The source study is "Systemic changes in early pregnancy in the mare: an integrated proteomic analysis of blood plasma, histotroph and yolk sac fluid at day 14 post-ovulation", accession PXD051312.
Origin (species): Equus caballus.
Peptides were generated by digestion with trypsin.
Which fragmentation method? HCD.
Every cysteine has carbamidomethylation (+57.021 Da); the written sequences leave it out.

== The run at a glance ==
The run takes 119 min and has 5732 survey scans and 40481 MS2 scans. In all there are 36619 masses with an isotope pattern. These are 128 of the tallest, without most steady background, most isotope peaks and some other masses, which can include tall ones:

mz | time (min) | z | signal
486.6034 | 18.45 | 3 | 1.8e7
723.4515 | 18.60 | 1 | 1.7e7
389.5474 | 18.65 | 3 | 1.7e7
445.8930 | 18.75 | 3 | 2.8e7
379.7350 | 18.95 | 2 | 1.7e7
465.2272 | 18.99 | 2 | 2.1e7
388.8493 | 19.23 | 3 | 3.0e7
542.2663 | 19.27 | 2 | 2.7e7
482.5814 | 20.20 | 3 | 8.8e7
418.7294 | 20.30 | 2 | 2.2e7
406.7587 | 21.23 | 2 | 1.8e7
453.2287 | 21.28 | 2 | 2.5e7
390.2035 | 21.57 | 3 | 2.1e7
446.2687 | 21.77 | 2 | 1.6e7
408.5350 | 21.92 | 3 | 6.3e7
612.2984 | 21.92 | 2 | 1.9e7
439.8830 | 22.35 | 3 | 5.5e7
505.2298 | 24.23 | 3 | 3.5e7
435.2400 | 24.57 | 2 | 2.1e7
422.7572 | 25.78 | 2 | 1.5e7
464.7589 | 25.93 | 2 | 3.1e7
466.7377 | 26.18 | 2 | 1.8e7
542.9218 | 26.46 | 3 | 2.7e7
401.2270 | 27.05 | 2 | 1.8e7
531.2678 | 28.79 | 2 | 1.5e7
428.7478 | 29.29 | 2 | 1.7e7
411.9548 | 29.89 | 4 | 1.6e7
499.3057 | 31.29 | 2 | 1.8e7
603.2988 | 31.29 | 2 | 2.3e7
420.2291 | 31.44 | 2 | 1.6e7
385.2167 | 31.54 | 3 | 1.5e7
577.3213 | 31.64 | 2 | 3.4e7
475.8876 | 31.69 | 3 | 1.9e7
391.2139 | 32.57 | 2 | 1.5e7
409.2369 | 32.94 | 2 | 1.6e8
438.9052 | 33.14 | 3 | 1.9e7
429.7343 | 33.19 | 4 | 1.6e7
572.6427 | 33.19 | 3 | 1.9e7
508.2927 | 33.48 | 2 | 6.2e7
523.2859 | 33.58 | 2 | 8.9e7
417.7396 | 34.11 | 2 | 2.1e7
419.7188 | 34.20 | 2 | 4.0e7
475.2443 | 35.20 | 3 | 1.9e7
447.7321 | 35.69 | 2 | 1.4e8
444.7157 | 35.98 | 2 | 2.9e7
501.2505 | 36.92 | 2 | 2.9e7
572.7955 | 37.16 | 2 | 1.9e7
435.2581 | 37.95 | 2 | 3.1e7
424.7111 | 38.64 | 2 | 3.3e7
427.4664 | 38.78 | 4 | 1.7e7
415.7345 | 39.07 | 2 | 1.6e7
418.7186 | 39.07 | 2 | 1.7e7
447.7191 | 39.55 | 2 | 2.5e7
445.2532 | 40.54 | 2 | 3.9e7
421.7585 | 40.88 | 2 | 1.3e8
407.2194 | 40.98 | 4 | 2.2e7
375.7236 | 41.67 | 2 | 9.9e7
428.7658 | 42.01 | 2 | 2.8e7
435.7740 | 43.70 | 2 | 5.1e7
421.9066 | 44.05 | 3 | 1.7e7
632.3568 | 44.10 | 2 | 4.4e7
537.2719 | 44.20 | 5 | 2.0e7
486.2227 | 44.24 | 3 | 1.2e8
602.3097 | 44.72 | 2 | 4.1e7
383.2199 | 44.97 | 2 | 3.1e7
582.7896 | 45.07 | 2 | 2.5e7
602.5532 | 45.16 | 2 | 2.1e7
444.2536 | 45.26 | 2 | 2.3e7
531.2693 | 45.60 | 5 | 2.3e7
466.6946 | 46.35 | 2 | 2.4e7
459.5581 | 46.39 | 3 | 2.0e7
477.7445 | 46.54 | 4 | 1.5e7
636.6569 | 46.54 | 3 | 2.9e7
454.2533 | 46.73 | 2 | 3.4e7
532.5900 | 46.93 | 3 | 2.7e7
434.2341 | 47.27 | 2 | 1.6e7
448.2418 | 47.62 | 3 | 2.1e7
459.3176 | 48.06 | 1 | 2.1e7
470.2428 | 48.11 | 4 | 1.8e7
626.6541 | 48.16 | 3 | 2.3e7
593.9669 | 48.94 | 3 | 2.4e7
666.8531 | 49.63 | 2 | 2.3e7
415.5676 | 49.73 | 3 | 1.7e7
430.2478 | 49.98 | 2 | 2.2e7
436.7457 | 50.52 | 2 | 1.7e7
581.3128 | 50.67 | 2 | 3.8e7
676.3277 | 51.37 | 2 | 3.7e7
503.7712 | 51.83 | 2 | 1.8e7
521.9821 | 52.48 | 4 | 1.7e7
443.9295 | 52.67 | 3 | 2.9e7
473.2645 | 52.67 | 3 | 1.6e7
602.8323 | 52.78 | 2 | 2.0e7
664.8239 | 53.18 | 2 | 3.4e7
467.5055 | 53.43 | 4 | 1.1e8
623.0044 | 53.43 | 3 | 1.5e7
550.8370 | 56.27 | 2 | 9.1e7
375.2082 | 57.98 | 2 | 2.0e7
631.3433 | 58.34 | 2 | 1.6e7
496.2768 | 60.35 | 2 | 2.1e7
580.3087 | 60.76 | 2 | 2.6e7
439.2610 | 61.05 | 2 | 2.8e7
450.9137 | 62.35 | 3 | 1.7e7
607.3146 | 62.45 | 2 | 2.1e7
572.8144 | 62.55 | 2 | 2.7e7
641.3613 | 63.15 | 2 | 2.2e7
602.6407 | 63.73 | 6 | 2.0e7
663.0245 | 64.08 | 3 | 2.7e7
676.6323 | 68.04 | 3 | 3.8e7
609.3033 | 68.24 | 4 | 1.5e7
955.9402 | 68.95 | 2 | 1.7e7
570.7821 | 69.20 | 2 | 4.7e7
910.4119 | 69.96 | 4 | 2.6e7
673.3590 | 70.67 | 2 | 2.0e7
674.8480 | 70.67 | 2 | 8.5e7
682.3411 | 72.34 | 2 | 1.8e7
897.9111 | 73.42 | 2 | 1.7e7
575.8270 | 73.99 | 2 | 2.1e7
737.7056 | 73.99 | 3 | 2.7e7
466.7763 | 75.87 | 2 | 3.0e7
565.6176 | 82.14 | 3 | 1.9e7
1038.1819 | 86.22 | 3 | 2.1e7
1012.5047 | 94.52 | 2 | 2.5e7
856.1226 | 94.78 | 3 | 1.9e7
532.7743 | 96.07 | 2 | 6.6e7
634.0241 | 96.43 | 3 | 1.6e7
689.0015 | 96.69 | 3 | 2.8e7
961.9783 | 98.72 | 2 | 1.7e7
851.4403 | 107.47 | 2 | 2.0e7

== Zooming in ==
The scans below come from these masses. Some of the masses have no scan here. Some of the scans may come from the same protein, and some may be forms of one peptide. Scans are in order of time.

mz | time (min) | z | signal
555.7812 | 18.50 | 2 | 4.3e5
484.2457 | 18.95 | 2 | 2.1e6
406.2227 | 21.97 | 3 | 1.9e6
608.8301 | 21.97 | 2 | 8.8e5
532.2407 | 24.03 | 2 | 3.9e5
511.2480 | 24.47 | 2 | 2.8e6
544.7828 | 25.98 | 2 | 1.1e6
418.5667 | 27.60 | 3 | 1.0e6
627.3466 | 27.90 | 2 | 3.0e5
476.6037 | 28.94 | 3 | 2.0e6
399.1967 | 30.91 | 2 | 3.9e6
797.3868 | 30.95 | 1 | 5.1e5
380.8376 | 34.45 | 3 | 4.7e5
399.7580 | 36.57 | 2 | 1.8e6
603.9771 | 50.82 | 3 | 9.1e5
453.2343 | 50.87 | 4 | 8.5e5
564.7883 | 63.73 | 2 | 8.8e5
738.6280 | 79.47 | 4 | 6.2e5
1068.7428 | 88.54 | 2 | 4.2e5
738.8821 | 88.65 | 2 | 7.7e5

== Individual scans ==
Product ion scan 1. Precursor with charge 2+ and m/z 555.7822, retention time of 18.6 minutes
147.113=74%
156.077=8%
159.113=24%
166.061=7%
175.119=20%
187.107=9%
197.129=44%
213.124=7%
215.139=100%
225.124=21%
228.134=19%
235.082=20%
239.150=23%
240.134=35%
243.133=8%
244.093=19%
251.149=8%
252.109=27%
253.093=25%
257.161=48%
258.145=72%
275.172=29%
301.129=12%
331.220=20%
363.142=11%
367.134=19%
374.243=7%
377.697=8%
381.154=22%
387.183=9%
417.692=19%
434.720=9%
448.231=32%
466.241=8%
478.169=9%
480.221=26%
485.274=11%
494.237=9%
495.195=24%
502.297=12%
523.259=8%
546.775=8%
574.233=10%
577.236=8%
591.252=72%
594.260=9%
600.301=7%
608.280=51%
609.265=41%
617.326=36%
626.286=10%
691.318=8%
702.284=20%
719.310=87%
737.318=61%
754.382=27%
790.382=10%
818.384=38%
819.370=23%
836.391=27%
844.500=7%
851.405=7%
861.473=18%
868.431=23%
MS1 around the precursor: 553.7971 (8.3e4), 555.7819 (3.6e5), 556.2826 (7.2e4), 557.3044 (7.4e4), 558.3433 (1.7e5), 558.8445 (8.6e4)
Best candidate: ELNHDQVQK (almost certain)
Peak labels:
ion	m/z
a2	215.139
b6-H2O	719.310
y1	147.113
b5-H2O	591.252
y2-NH3	258.145
b6	737.318
y2-H2O	257.161
b5	609.265
b7-H2O	818.384
y5	617.326
y2	275.172
b7	836.391
y6	754.382
int NH	252.109
int LNHD	480.221
int HD	253.093
int NHDQ	495.195
b7-NH3	819.370
y7	868.431
int HDQ	381.154
b2-H2O	225.124
int NHD	367.134
int DQ	244.093
int LN	228.134
y4	502.297
y4-NH3	485.274
b4	494.237
y7++	434.720
y6++	377.697
b2	243.133
precursor-H2O++	546.775
a4	466.241
y3	374.243
y7-NH3	851.405
y5-NH3	600.301

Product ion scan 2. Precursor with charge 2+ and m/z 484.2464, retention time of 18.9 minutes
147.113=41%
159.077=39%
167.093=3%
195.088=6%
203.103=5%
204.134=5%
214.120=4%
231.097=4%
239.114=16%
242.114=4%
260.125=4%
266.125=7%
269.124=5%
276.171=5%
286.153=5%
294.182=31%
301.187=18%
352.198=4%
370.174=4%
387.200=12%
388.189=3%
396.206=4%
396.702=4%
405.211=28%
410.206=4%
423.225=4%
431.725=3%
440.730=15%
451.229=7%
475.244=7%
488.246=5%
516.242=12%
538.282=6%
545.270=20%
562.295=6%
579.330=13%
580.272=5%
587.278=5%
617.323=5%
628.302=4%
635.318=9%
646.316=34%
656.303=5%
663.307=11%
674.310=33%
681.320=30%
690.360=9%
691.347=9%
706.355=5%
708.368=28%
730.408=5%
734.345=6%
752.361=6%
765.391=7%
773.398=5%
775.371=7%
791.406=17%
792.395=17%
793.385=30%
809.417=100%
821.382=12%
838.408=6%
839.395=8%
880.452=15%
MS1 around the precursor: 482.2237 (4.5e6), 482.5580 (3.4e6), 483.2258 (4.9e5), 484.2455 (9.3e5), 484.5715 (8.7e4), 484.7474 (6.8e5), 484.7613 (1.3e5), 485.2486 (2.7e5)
Best candidate: SATEREFK (almost certain)
Peak labels:
ion	m/z
y6	809.417
y1	147.113
b2	159.077
a6	646.316
b6	674.310
y2	294.182
a7	793.385
y5	708.368
y6++	405.211
b5	545.270
y6-NH3	792.395
y6-H2O	791.406
y7	880.452
y7++	440.730
y4	579.330
b7	821.382
int TERE	516.242
int TER	387.200
y5-NH3	691.347
y5-H2O	690.360
precursor-H2O++	475.244
y4-NH3	562.295
int ER	286.153
y2-H2O	276.171
int TE-CO	203.103
b6-H2O	656.303
int TE	231.097
y6-H2O++	396.206
b3-H2O	242.114
y3	423.225
b3	260.125
y6-NH3++	396.702
y7-H2O++	431.725

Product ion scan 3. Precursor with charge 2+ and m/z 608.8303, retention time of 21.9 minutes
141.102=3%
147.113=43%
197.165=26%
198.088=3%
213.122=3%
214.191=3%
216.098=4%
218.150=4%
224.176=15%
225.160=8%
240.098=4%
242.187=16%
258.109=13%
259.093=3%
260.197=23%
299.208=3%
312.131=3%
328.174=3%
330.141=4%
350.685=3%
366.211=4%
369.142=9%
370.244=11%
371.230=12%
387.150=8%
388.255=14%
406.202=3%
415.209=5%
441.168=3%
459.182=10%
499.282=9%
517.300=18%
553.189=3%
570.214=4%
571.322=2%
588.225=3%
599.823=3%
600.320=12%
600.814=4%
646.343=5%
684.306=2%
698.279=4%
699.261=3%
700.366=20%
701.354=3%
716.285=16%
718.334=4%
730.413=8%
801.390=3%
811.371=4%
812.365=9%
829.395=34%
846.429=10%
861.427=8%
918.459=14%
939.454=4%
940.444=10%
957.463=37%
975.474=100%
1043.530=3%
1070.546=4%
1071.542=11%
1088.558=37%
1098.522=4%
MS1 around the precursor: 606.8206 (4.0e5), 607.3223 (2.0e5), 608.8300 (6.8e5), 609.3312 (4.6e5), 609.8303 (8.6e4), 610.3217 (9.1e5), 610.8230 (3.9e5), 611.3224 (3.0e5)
Best candidate: KLGGSQEEQIK (almost certain)
Peak labels:
ion	m/z
y9	975.474
y1	147.113
b9	957.463
y10	1088.558
b8	829.395
y2	260.197
b7	700.366
y4	517.300
b2	242.187
b2-H2O	224.176
y8	918.459
y3	388.255
int QE	258.109
y3-NH3	371.230
precursor-NH3++	600.320
y10-NH3	1071.542
y3-H2O	370.244
b9-NH3	940.444
int QEE-H2O	369.142
y4-H2O	499.282
int QEE	387.150
y7	861.427
b2-NH3	225.160
y5	646.343
b8++	415.209
b9-H2O	939.454
b10	1070.546
int SQ	216.098
int GGSQ	330.141
int QE-H2O	240.098
b3	299.208
int SQ-H2O	198.088
b7++	350.685
int EE	259.093
b8-H2O++	406.202
precursor-H2O++	599.823
a2	214.191
b6	571.322

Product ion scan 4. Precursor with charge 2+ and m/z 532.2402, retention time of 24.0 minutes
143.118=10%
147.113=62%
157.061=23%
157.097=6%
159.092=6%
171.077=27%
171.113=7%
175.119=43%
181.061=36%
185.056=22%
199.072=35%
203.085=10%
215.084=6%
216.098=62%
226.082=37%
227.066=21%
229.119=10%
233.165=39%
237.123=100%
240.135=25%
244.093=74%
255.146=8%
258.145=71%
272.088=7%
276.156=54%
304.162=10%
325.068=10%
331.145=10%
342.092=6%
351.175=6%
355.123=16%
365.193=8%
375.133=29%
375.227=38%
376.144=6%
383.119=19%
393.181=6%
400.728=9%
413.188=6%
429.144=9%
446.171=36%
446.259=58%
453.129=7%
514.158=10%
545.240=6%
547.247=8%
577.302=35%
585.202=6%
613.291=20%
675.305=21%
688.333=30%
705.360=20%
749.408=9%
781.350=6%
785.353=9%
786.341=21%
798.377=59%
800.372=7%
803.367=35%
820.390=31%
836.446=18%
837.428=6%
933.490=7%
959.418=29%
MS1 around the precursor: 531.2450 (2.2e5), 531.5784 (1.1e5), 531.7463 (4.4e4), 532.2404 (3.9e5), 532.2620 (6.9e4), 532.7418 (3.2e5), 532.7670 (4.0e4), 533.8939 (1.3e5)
Best candidate: NEDQMAVEK (almost certain)
Peak labels:
ion	m/z
b2	244.093
y2-H2O	258.145
a2	216.098
y1	147.113
y4	446.259
y2	276.156
y3	375.227
b2-H2O	226.082
int DQMA	446.171
y7-NH3	803.367
y5	577.302
y7	820.390
y6-NH3	688.333
int DQM	375.133
b2-NH3	227.066
y6	705.360
int VE	229.119
int MA	203.085
int QMA	331.145
int AV-CO	143.118
int AV	171.113
b3-NH3	342.092

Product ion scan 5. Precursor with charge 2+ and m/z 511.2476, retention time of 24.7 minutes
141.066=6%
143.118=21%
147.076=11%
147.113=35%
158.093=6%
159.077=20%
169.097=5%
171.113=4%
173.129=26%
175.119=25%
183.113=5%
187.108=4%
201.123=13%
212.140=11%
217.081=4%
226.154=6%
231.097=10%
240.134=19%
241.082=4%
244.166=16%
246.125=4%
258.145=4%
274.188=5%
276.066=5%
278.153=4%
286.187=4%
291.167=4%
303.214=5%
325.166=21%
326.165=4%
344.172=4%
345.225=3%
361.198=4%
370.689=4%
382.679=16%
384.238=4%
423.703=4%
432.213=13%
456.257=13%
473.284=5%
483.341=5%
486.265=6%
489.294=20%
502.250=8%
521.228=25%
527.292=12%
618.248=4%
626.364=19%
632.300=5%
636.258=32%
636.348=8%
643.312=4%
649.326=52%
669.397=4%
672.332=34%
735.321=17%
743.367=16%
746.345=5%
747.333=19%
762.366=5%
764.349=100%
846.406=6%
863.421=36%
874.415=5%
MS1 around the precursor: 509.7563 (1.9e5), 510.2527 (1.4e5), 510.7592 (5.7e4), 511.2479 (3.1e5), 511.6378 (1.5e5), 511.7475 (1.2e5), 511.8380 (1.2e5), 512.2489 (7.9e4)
Best candidate: GTVDCWRK (almost certain)
Peak labels:
ion	m/z
y5	764.349
y4	649.326
y6	863.421
y1	147.113
int TV-CO	173.129
y4++	325.166
y3	489.294
b2	159.077
b3-H2O	240.134
y5++	382.679
int TV	201.123
y6++	432.213
b2-H2O	141.066
y4-NH3	632.300
int DC	276.066
int TV-H2O	183.113
y2	303.214
y5-H2O	746.345
y2-NH3	286.187
b3	258.145
int DCWR	618.248
y6-NH3++	423.703
Apparently also in the isolation window: RLTDADAMK, charge 2, m/z 510.76; its peaks: y2 278.153, b4 486.265, b6 672.332, b7 743.367, b8 874.415

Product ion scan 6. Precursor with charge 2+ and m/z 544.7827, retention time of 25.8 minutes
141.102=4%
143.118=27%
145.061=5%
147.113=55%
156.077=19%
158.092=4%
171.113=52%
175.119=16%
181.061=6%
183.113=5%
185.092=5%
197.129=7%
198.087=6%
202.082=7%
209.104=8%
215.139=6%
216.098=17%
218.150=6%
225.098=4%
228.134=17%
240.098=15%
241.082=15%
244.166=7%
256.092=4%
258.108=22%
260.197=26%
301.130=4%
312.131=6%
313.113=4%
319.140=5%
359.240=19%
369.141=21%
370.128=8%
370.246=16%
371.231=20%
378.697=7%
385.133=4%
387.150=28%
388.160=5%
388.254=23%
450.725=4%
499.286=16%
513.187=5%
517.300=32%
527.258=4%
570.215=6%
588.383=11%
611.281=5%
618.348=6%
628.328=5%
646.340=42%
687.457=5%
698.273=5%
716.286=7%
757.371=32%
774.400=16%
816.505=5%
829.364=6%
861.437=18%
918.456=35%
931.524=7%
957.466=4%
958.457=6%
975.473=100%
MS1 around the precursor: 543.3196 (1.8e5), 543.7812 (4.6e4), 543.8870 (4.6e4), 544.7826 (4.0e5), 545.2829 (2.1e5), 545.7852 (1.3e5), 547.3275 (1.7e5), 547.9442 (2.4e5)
Relative to scan 3, this peptide measures about 128.10 Da lighter. The peaks in common include that scan's y1, y2, y3, y4, y5, y7, y8 and y9. Moved by the same mass: that scan's b3 to 171.113 (b2 here), b9 to 829.364 (b8 here).
Best candidate: LGGSQEEQIK (almost certain)
Peak labels:
ion	m/z
y9	975.473
y1	147.113
b2	171.113
y5	646.340
y8	918.456
y6-NH3	757.371
y4	517.300
int QEE	387.150
a2	143.118
y2	260.197
y3	388.254
int QE	258.108
int QEE-H2O	369.141
y3-NH3	371.231
y7	861.437
b3	228.134
int SQ	216.098
y3-H2O	370.246
y6	774.400
y4-H2O	499.286
int QE-H2O	240.098
int GGS	202.082
y6-H2O++	378.697
y9-NH3	958.457
int SQ-H2O	198.087
b8	829.364
y5-H2O	628.328
int GS	145.061
y9-H2O	957.466
y8-H2O++	450.725

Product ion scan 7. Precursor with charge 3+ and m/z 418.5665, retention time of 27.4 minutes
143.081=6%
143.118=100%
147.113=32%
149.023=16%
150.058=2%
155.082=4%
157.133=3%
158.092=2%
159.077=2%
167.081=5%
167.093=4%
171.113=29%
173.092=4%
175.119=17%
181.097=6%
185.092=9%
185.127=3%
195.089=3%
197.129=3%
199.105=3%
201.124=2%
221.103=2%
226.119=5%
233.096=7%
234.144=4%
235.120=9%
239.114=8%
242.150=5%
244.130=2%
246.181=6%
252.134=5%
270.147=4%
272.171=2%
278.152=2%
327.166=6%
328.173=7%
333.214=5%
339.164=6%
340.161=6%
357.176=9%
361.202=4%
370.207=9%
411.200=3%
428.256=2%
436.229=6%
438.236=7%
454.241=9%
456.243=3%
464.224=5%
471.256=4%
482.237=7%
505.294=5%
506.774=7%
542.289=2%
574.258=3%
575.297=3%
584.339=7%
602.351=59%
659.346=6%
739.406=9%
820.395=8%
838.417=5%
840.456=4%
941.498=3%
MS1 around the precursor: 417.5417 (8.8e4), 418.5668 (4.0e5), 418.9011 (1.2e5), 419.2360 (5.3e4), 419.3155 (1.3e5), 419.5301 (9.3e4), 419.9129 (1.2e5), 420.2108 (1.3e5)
Best candidate: GLAATTHPTASVK (almost certain)
Peak labels:
ion	m/z
a2	143.118
y6	602.351
y1	147.113
b2	171.113
y7++	370.207
int PTAS	357.176
y7	739.406
int HP	235.120
int TH	239.114
y6-H2O	584.339
y10++	506.774
int AA	143.081
int PT-H2O	181.097
int TTH	340.161
y2	246.181
y5	505.294
b3	242.150
y3	333.214
int AAT-H2O	226.119
int PTA-H2O	252.134
y8	840.456
int AT	173.092
y7-H2O++	361.202
y9++	471.256
int AT-H2O	155.082
int PTA	270.147
int PT	199.105
int LA-CO	157.133
int PTASV	456.243
y9	941.498
int LA	185.127
int ATTH	411.200
int TH-H2O	221.103
y11++	542.289
int AAT	244.130
int AS	159.077

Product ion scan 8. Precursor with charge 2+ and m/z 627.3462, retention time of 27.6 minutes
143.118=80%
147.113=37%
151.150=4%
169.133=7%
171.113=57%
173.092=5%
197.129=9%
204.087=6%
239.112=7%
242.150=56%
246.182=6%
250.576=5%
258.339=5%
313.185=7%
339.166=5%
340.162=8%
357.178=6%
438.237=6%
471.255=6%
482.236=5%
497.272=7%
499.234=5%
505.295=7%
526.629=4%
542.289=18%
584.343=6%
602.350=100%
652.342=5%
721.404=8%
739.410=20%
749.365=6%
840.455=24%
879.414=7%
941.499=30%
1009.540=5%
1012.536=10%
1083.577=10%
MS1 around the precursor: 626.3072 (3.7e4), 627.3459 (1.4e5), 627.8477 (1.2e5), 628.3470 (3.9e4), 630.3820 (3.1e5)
Same neutral mass as scan 7, in a different charge state and at about the same time. Recurring here: scan 7's y2, y5, y6, y7, y8, y9, y9++ and y11++.
Best candidate: GLAATTHPTASVK (almost certain)
Peak labels:
ion	m/z
y6	602.350
a2	143.118
b2	171.113
b3	242.150
y1	147.113
y9	941.499
y8	840.455
y7	739.410
y11++	542.289
y10	1012.536
y11	1083.577
y7-H2O	721.404
int TTH	340.162
int TH	239.112
b4	313.185
b6-H2O	497.272
y5	505.295
y6-H2O	584.343
y9++	471.255
y2	246.182
int PTAS	357.178
b7	652.342
int AT	173.092

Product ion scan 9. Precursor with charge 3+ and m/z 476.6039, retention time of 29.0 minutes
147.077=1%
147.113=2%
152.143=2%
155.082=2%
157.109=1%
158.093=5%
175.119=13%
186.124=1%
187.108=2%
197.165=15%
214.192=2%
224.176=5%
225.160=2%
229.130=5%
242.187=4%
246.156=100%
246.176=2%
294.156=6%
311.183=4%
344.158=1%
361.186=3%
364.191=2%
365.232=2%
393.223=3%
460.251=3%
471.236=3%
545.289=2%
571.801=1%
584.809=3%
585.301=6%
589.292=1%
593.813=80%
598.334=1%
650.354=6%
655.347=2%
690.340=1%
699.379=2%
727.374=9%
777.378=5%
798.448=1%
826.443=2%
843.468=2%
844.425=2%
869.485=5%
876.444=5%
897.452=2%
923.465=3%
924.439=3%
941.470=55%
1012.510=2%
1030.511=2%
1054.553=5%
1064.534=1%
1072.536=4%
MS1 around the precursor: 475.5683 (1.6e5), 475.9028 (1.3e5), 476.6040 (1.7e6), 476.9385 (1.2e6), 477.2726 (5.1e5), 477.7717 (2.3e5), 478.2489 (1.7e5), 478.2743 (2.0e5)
Best candidate: KIPGRVSTEVDAR (almost certain)
Peak labels:
ion	m/z
y2	246.156
y11++	593.813
y1	175.119
y12++	650.354
y11-NH3++	585.301
y1-NH3	158.093
y2-NH3	229.130
y7	777.378
y8	876.444
b2-H2O	224.176
int PGR	311.183
b2	242.187
y10-NH3	1072.536
y4	460.251
y11-H2O++	584.809
y3	361.186
y10++	545.289
a2	214.192
int VS	187.108
int PG	155.082
b2-NH3	225.160
y3-NH3	344.158
y5	589.292
y6	690.340
y1-H2O	157.109
int PGRVST	598.334

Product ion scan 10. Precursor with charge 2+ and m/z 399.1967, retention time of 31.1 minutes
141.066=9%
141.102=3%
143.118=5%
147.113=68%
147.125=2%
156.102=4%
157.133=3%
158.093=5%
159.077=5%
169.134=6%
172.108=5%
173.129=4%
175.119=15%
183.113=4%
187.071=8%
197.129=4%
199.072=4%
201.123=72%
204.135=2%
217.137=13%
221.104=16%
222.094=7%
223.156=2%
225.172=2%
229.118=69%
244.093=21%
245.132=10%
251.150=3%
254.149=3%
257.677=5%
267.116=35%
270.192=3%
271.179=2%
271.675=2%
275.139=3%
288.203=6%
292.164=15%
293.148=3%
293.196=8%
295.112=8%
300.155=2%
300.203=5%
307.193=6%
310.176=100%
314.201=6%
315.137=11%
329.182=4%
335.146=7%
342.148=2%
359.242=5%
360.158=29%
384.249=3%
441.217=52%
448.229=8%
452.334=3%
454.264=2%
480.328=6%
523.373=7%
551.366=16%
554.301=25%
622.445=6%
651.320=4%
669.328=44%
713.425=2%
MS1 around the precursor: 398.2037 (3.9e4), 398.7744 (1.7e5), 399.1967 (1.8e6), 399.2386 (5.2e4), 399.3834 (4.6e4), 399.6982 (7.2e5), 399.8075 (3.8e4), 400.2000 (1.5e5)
Best candidate: GADIMYK (almost certain)
Peak labels:
ion	m/z
y2	310.176
y1	147.113
y3	441.217
y5	669.328
int DIM	360.158
y4	554.301
b3	244.093
y2-H2O	292.164
y5-H2O	651.320
y2-NH3	293.148
int ADI	300.155

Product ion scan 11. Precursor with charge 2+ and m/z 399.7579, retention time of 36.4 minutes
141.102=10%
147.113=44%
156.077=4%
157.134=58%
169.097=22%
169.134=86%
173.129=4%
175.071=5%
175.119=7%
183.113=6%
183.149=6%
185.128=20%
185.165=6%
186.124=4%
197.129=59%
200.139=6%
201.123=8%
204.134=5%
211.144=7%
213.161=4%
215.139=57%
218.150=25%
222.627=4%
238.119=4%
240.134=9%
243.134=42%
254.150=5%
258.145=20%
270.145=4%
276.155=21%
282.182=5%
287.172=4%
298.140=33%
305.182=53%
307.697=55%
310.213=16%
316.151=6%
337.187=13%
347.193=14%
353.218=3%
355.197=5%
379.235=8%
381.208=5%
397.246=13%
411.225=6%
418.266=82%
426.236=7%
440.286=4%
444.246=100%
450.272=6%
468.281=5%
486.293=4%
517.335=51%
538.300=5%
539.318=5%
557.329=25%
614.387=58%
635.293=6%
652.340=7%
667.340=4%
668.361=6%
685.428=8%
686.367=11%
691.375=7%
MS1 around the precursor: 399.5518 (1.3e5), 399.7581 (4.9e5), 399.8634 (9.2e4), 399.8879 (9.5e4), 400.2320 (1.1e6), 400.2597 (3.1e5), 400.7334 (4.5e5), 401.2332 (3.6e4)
Best candidate: LAPVLSAK (almost certain)
Peak labels:
ion	m/z
y4	418.266
y6	614.387
a2	157.134
y6++	307.697
y3	305.182
y5	517.335
y1	147.113
y2	218.150
b2	185.128
int PVL	310.213
int PVLS	397.246
y7	685.428
y2-NH3	201.123
y2-H2O	200.139
int PVLSA	468.281
b3	282.182
y3-H2O	287.172

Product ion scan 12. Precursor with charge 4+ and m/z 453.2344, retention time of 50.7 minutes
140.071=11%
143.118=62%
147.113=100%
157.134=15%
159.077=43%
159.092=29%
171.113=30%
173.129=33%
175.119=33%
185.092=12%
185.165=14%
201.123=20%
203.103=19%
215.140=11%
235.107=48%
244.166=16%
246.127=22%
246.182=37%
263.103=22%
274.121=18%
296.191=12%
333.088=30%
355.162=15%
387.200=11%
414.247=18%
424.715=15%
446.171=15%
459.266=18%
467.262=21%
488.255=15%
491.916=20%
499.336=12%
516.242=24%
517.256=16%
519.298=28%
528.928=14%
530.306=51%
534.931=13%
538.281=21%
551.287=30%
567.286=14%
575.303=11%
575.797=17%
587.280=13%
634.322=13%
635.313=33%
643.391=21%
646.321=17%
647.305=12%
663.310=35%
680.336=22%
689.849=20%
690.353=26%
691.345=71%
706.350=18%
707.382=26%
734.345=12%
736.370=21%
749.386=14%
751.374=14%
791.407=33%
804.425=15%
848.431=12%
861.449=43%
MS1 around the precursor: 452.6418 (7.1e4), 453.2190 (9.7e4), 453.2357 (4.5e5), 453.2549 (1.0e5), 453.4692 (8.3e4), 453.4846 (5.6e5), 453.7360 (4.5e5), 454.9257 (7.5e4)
Best candidate: SATEREFKGLGDCLVK (almost certain)
Peak labels:
ion	m/z
y1	147.113
y6	691.345
b2	159.077
y8	861.449
y2	246.182
int GDC	333.088
y14+++	551.287
y4	519.298
int TERE	516.242
b12++	646.321
int LGDC	446.171
y7	804.425
y5	634.322
int TER	387.200

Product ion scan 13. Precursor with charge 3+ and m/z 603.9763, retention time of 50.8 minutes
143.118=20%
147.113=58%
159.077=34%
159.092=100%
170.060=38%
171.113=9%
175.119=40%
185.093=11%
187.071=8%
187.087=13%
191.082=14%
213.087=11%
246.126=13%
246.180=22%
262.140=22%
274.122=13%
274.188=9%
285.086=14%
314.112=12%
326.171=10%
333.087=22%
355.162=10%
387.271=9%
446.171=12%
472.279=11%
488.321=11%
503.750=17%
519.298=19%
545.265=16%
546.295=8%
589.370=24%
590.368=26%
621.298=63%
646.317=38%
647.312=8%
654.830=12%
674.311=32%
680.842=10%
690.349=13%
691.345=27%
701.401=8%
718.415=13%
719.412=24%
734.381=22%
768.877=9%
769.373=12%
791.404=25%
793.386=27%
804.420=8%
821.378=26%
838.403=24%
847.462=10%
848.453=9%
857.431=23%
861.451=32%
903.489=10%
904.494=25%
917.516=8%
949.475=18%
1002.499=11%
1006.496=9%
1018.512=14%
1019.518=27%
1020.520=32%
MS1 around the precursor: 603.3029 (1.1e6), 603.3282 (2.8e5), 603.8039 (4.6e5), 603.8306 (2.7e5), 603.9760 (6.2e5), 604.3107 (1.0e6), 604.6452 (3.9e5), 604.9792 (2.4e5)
Same neutral mass as scan 12, at another charge and at about the same time. Recurring here: that scan's b2, b12++, y1, y2, y4, y6 and y8.
Best candidate: SATEREFKGLGDCLVK (almost certain)
Peak labels:
ion	m/z
y1	147.113
b12++	646.317
b2	159.077
b6	674.311
y8	861.451
y6	691.345
a7	793.386
b7	821.378
y2	246.180
int GDC	333.087
y4	519.298
b8	949.475
b9++	503.750
b5	545.265
int LGDC	446.171
b9	1006.496

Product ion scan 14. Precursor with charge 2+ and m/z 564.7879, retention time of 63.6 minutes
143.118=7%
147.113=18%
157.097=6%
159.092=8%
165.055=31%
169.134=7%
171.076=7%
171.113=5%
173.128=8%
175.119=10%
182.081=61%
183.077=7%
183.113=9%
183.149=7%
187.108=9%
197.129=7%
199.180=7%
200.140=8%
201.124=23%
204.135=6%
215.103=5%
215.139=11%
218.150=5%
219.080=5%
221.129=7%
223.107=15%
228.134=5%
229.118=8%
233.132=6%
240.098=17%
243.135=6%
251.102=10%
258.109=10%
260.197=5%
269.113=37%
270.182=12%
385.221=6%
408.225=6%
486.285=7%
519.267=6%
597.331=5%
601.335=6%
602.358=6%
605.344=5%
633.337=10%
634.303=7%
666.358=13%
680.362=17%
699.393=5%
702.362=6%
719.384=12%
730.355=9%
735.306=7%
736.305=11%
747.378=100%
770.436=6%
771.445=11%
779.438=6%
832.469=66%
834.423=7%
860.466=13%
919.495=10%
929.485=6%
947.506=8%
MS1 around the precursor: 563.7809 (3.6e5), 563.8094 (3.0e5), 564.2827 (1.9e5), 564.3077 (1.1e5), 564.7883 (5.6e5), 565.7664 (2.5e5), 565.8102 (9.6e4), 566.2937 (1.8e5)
Best candidate: LDRTFNISY (almost certain)
Peak labels:
ion	m/z
b6	747.378
a7	832.469
y1	182.081
y2	269.113
a2	201.124
b7	860.466
a6	719.384
y2-H2O	251.102
a8	919.495
b5	633.337
b6-NH3	730.355
b8	947.506
b2	229.118
b3	385.221
int RTFN	519.267
b8-H2O	929.485
a5	605.344

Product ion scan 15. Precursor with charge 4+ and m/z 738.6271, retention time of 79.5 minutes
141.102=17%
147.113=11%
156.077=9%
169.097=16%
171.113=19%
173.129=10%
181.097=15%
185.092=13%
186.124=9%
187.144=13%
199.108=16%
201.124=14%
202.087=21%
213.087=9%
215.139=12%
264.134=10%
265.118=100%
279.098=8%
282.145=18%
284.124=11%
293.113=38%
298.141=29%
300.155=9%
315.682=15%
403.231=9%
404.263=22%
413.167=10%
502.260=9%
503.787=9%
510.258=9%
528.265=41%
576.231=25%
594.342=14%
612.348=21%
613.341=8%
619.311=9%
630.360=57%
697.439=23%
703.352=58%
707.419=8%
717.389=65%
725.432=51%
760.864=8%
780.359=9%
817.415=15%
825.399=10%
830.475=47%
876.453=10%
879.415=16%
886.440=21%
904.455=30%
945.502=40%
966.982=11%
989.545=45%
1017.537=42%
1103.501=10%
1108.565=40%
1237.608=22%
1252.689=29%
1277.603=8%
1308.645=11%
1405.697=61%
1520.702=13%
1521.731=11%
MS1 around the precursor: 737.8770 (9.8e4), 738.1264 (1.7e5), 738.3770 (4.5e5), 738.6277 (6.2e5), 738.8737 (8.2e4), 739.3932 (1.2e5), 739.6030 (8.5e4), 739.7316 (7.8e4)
Best candidate: YEPSRLASLPTTLDPAEYDISPETRK at M+2 (almost certain)
Peak labels:
ion	m/z
a2	265.118
y6	717.389
y12	1405.697
y12++	703.352
y5	630.360
y7	830.475
a9	989.545
b9	1017.537
int PTTLD	528.265
y8	945.502
y9	1108.565
b2	293.113
b8	904.455
int PAE	298.141
int PAEYD	576.231
y10	1237.608
y3	404.263
y5-H2O	612.348
b8-H2O	886.440
int PT-CO	171.113
int PTT-H2O	282.145
int PA-CO	141.102
int PA	169.097
int PT	199.108
b7	817.415
y5++	315.682
int PT-H2O	181.097
int SL	201.124
int TL-CO	187.144
int PS	185.092
int TL	215.139
y1	147.113
y17++	966.982
y11	1308.645
int DPA	284.124
a8	876.453
int DPAE	413.167
int SL-CO	173.129
int DP	213.087
y10++	619.311
int PTT	300.155
int YD	279.098
y13++	760.864

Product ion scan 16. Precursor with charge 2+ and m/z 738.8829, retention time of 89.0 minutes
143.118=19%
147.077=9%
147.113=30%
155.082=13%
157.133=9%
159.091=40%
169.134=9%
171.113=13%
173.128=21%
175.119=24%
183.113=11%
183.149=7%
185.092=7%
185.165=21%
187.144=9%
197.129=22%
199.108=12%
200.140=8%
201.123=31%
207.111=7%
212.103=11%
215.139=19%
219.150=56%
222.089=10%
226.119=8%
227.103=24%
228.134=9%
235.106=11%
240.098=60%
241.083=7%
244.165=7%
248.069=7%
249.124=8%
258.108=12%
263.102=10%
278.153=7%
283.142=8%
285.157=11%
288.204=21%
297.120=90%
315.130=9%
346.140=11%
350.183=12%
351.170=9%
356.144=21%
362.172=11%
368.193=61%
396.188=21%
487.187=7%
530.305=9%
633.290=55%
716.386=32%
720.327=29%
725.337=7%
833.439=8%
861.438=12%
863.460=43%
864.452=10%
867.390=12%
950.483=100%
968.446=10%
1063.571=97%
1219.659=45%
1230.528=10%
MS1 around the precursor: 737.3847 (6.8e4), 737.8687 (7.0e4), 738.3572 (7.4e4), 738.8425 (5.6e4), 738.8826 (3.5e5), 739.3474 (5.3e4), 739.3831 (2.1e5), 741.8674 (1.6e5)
Best candidate: EQGVLSFWRGNLA (almost certain)
Peak labels:
ion	m/z
y8	950.483
y9	1063.571
b3-H2O	297.120
b2-H2O	240.098
y11	1219.659
y7	863.460
immonium W	159.091
y6	716.386
int LS	201.123
b4-H2O	396.188
int LS-CO	173.128
b2	258.108
y6-NH3++	350.183
int LS-H2O	183.113
int SF	235.106
int QGV	285.157
b3	315.130
int NL	228.134
y5	530.305
int NL-CO	200.140
b2-NH3	241.083
int SF-CO	207.111

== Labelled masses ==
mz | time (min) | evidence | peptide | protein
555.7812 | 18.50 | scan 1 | ELNHDQVQK | HK2
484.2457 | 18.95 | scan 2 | SATEREFK | SLC25A5
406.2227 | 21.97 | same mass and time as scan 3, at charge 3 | KLGGSQEEQIK | TALDO1
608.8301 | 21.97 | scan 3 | KLGGSQEEQIK | TALDO1
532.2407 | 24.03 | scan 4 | NEDQMAVEK | TALDO1
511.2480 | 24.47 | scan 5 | GTVDCWRK | SLC25A5
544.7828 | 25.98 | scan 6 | LGGSQEEQIK | TALDO1
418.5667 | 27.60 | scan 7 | GLAATTHPTASVK | HK2
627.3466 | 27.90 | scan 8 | GLAATTHPTASVK | HK2
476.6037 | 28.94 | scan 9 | KIPGRVSTEVDAR | TALDO1
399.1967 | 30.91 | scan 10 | GADIMYK | SLC25A5
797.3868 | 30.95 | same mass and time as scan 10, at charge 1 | GADIMYK | SLC25A5
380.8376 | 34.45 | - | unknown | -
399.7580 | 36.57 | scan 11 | LAPVLSAK | TALDO1
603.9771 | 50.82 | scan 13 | SATEREFKGLGDCLVK | SLC25A5
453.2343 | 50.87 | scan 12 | SATEREFKGLGDCLVK | SLC25A5
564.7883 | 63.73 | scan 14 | LDRTFNISY | NDUFB4
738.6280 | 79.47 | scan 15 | YEPSRLASLPTTLDPAEYDISPETRK at M+2 | NDUFB4
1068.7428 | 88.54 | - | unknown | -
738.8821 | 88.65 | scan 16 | EQGVLSFWRGNLA | SLC25A5

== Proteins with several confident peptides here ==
- Scans 1, 7 and 8: 2 peptides of Hexokinase-2 (HK2, A2PYL6). These scans cover residues 13-21 and 50-62 of its 917 residues.
- Scans 2, 5, 10, 12, 13 and 16: 5 peptides of ADP/ATP translocase (SLC25A5, F7BIR2). These scans cover residues 111-123, 195-210 and 293-307 of its 345 residues.
- Scans 3, 4, 6, 9 and 11: 5 peptides of Transaldolase (TALDO1, F7BA40). These scans cover residues 43-53, 70-82, 242-249 and 271-279 of its 309 residues.
- Scans 14 and 15: 2 peptides of NADH dehydrogenase [ubiquinone] 1 beta subcomplex subunit 4 (NDUFB4, A0A9L0RIM7). These scans cover residues 6-31 and 121-129 of its 129 residues.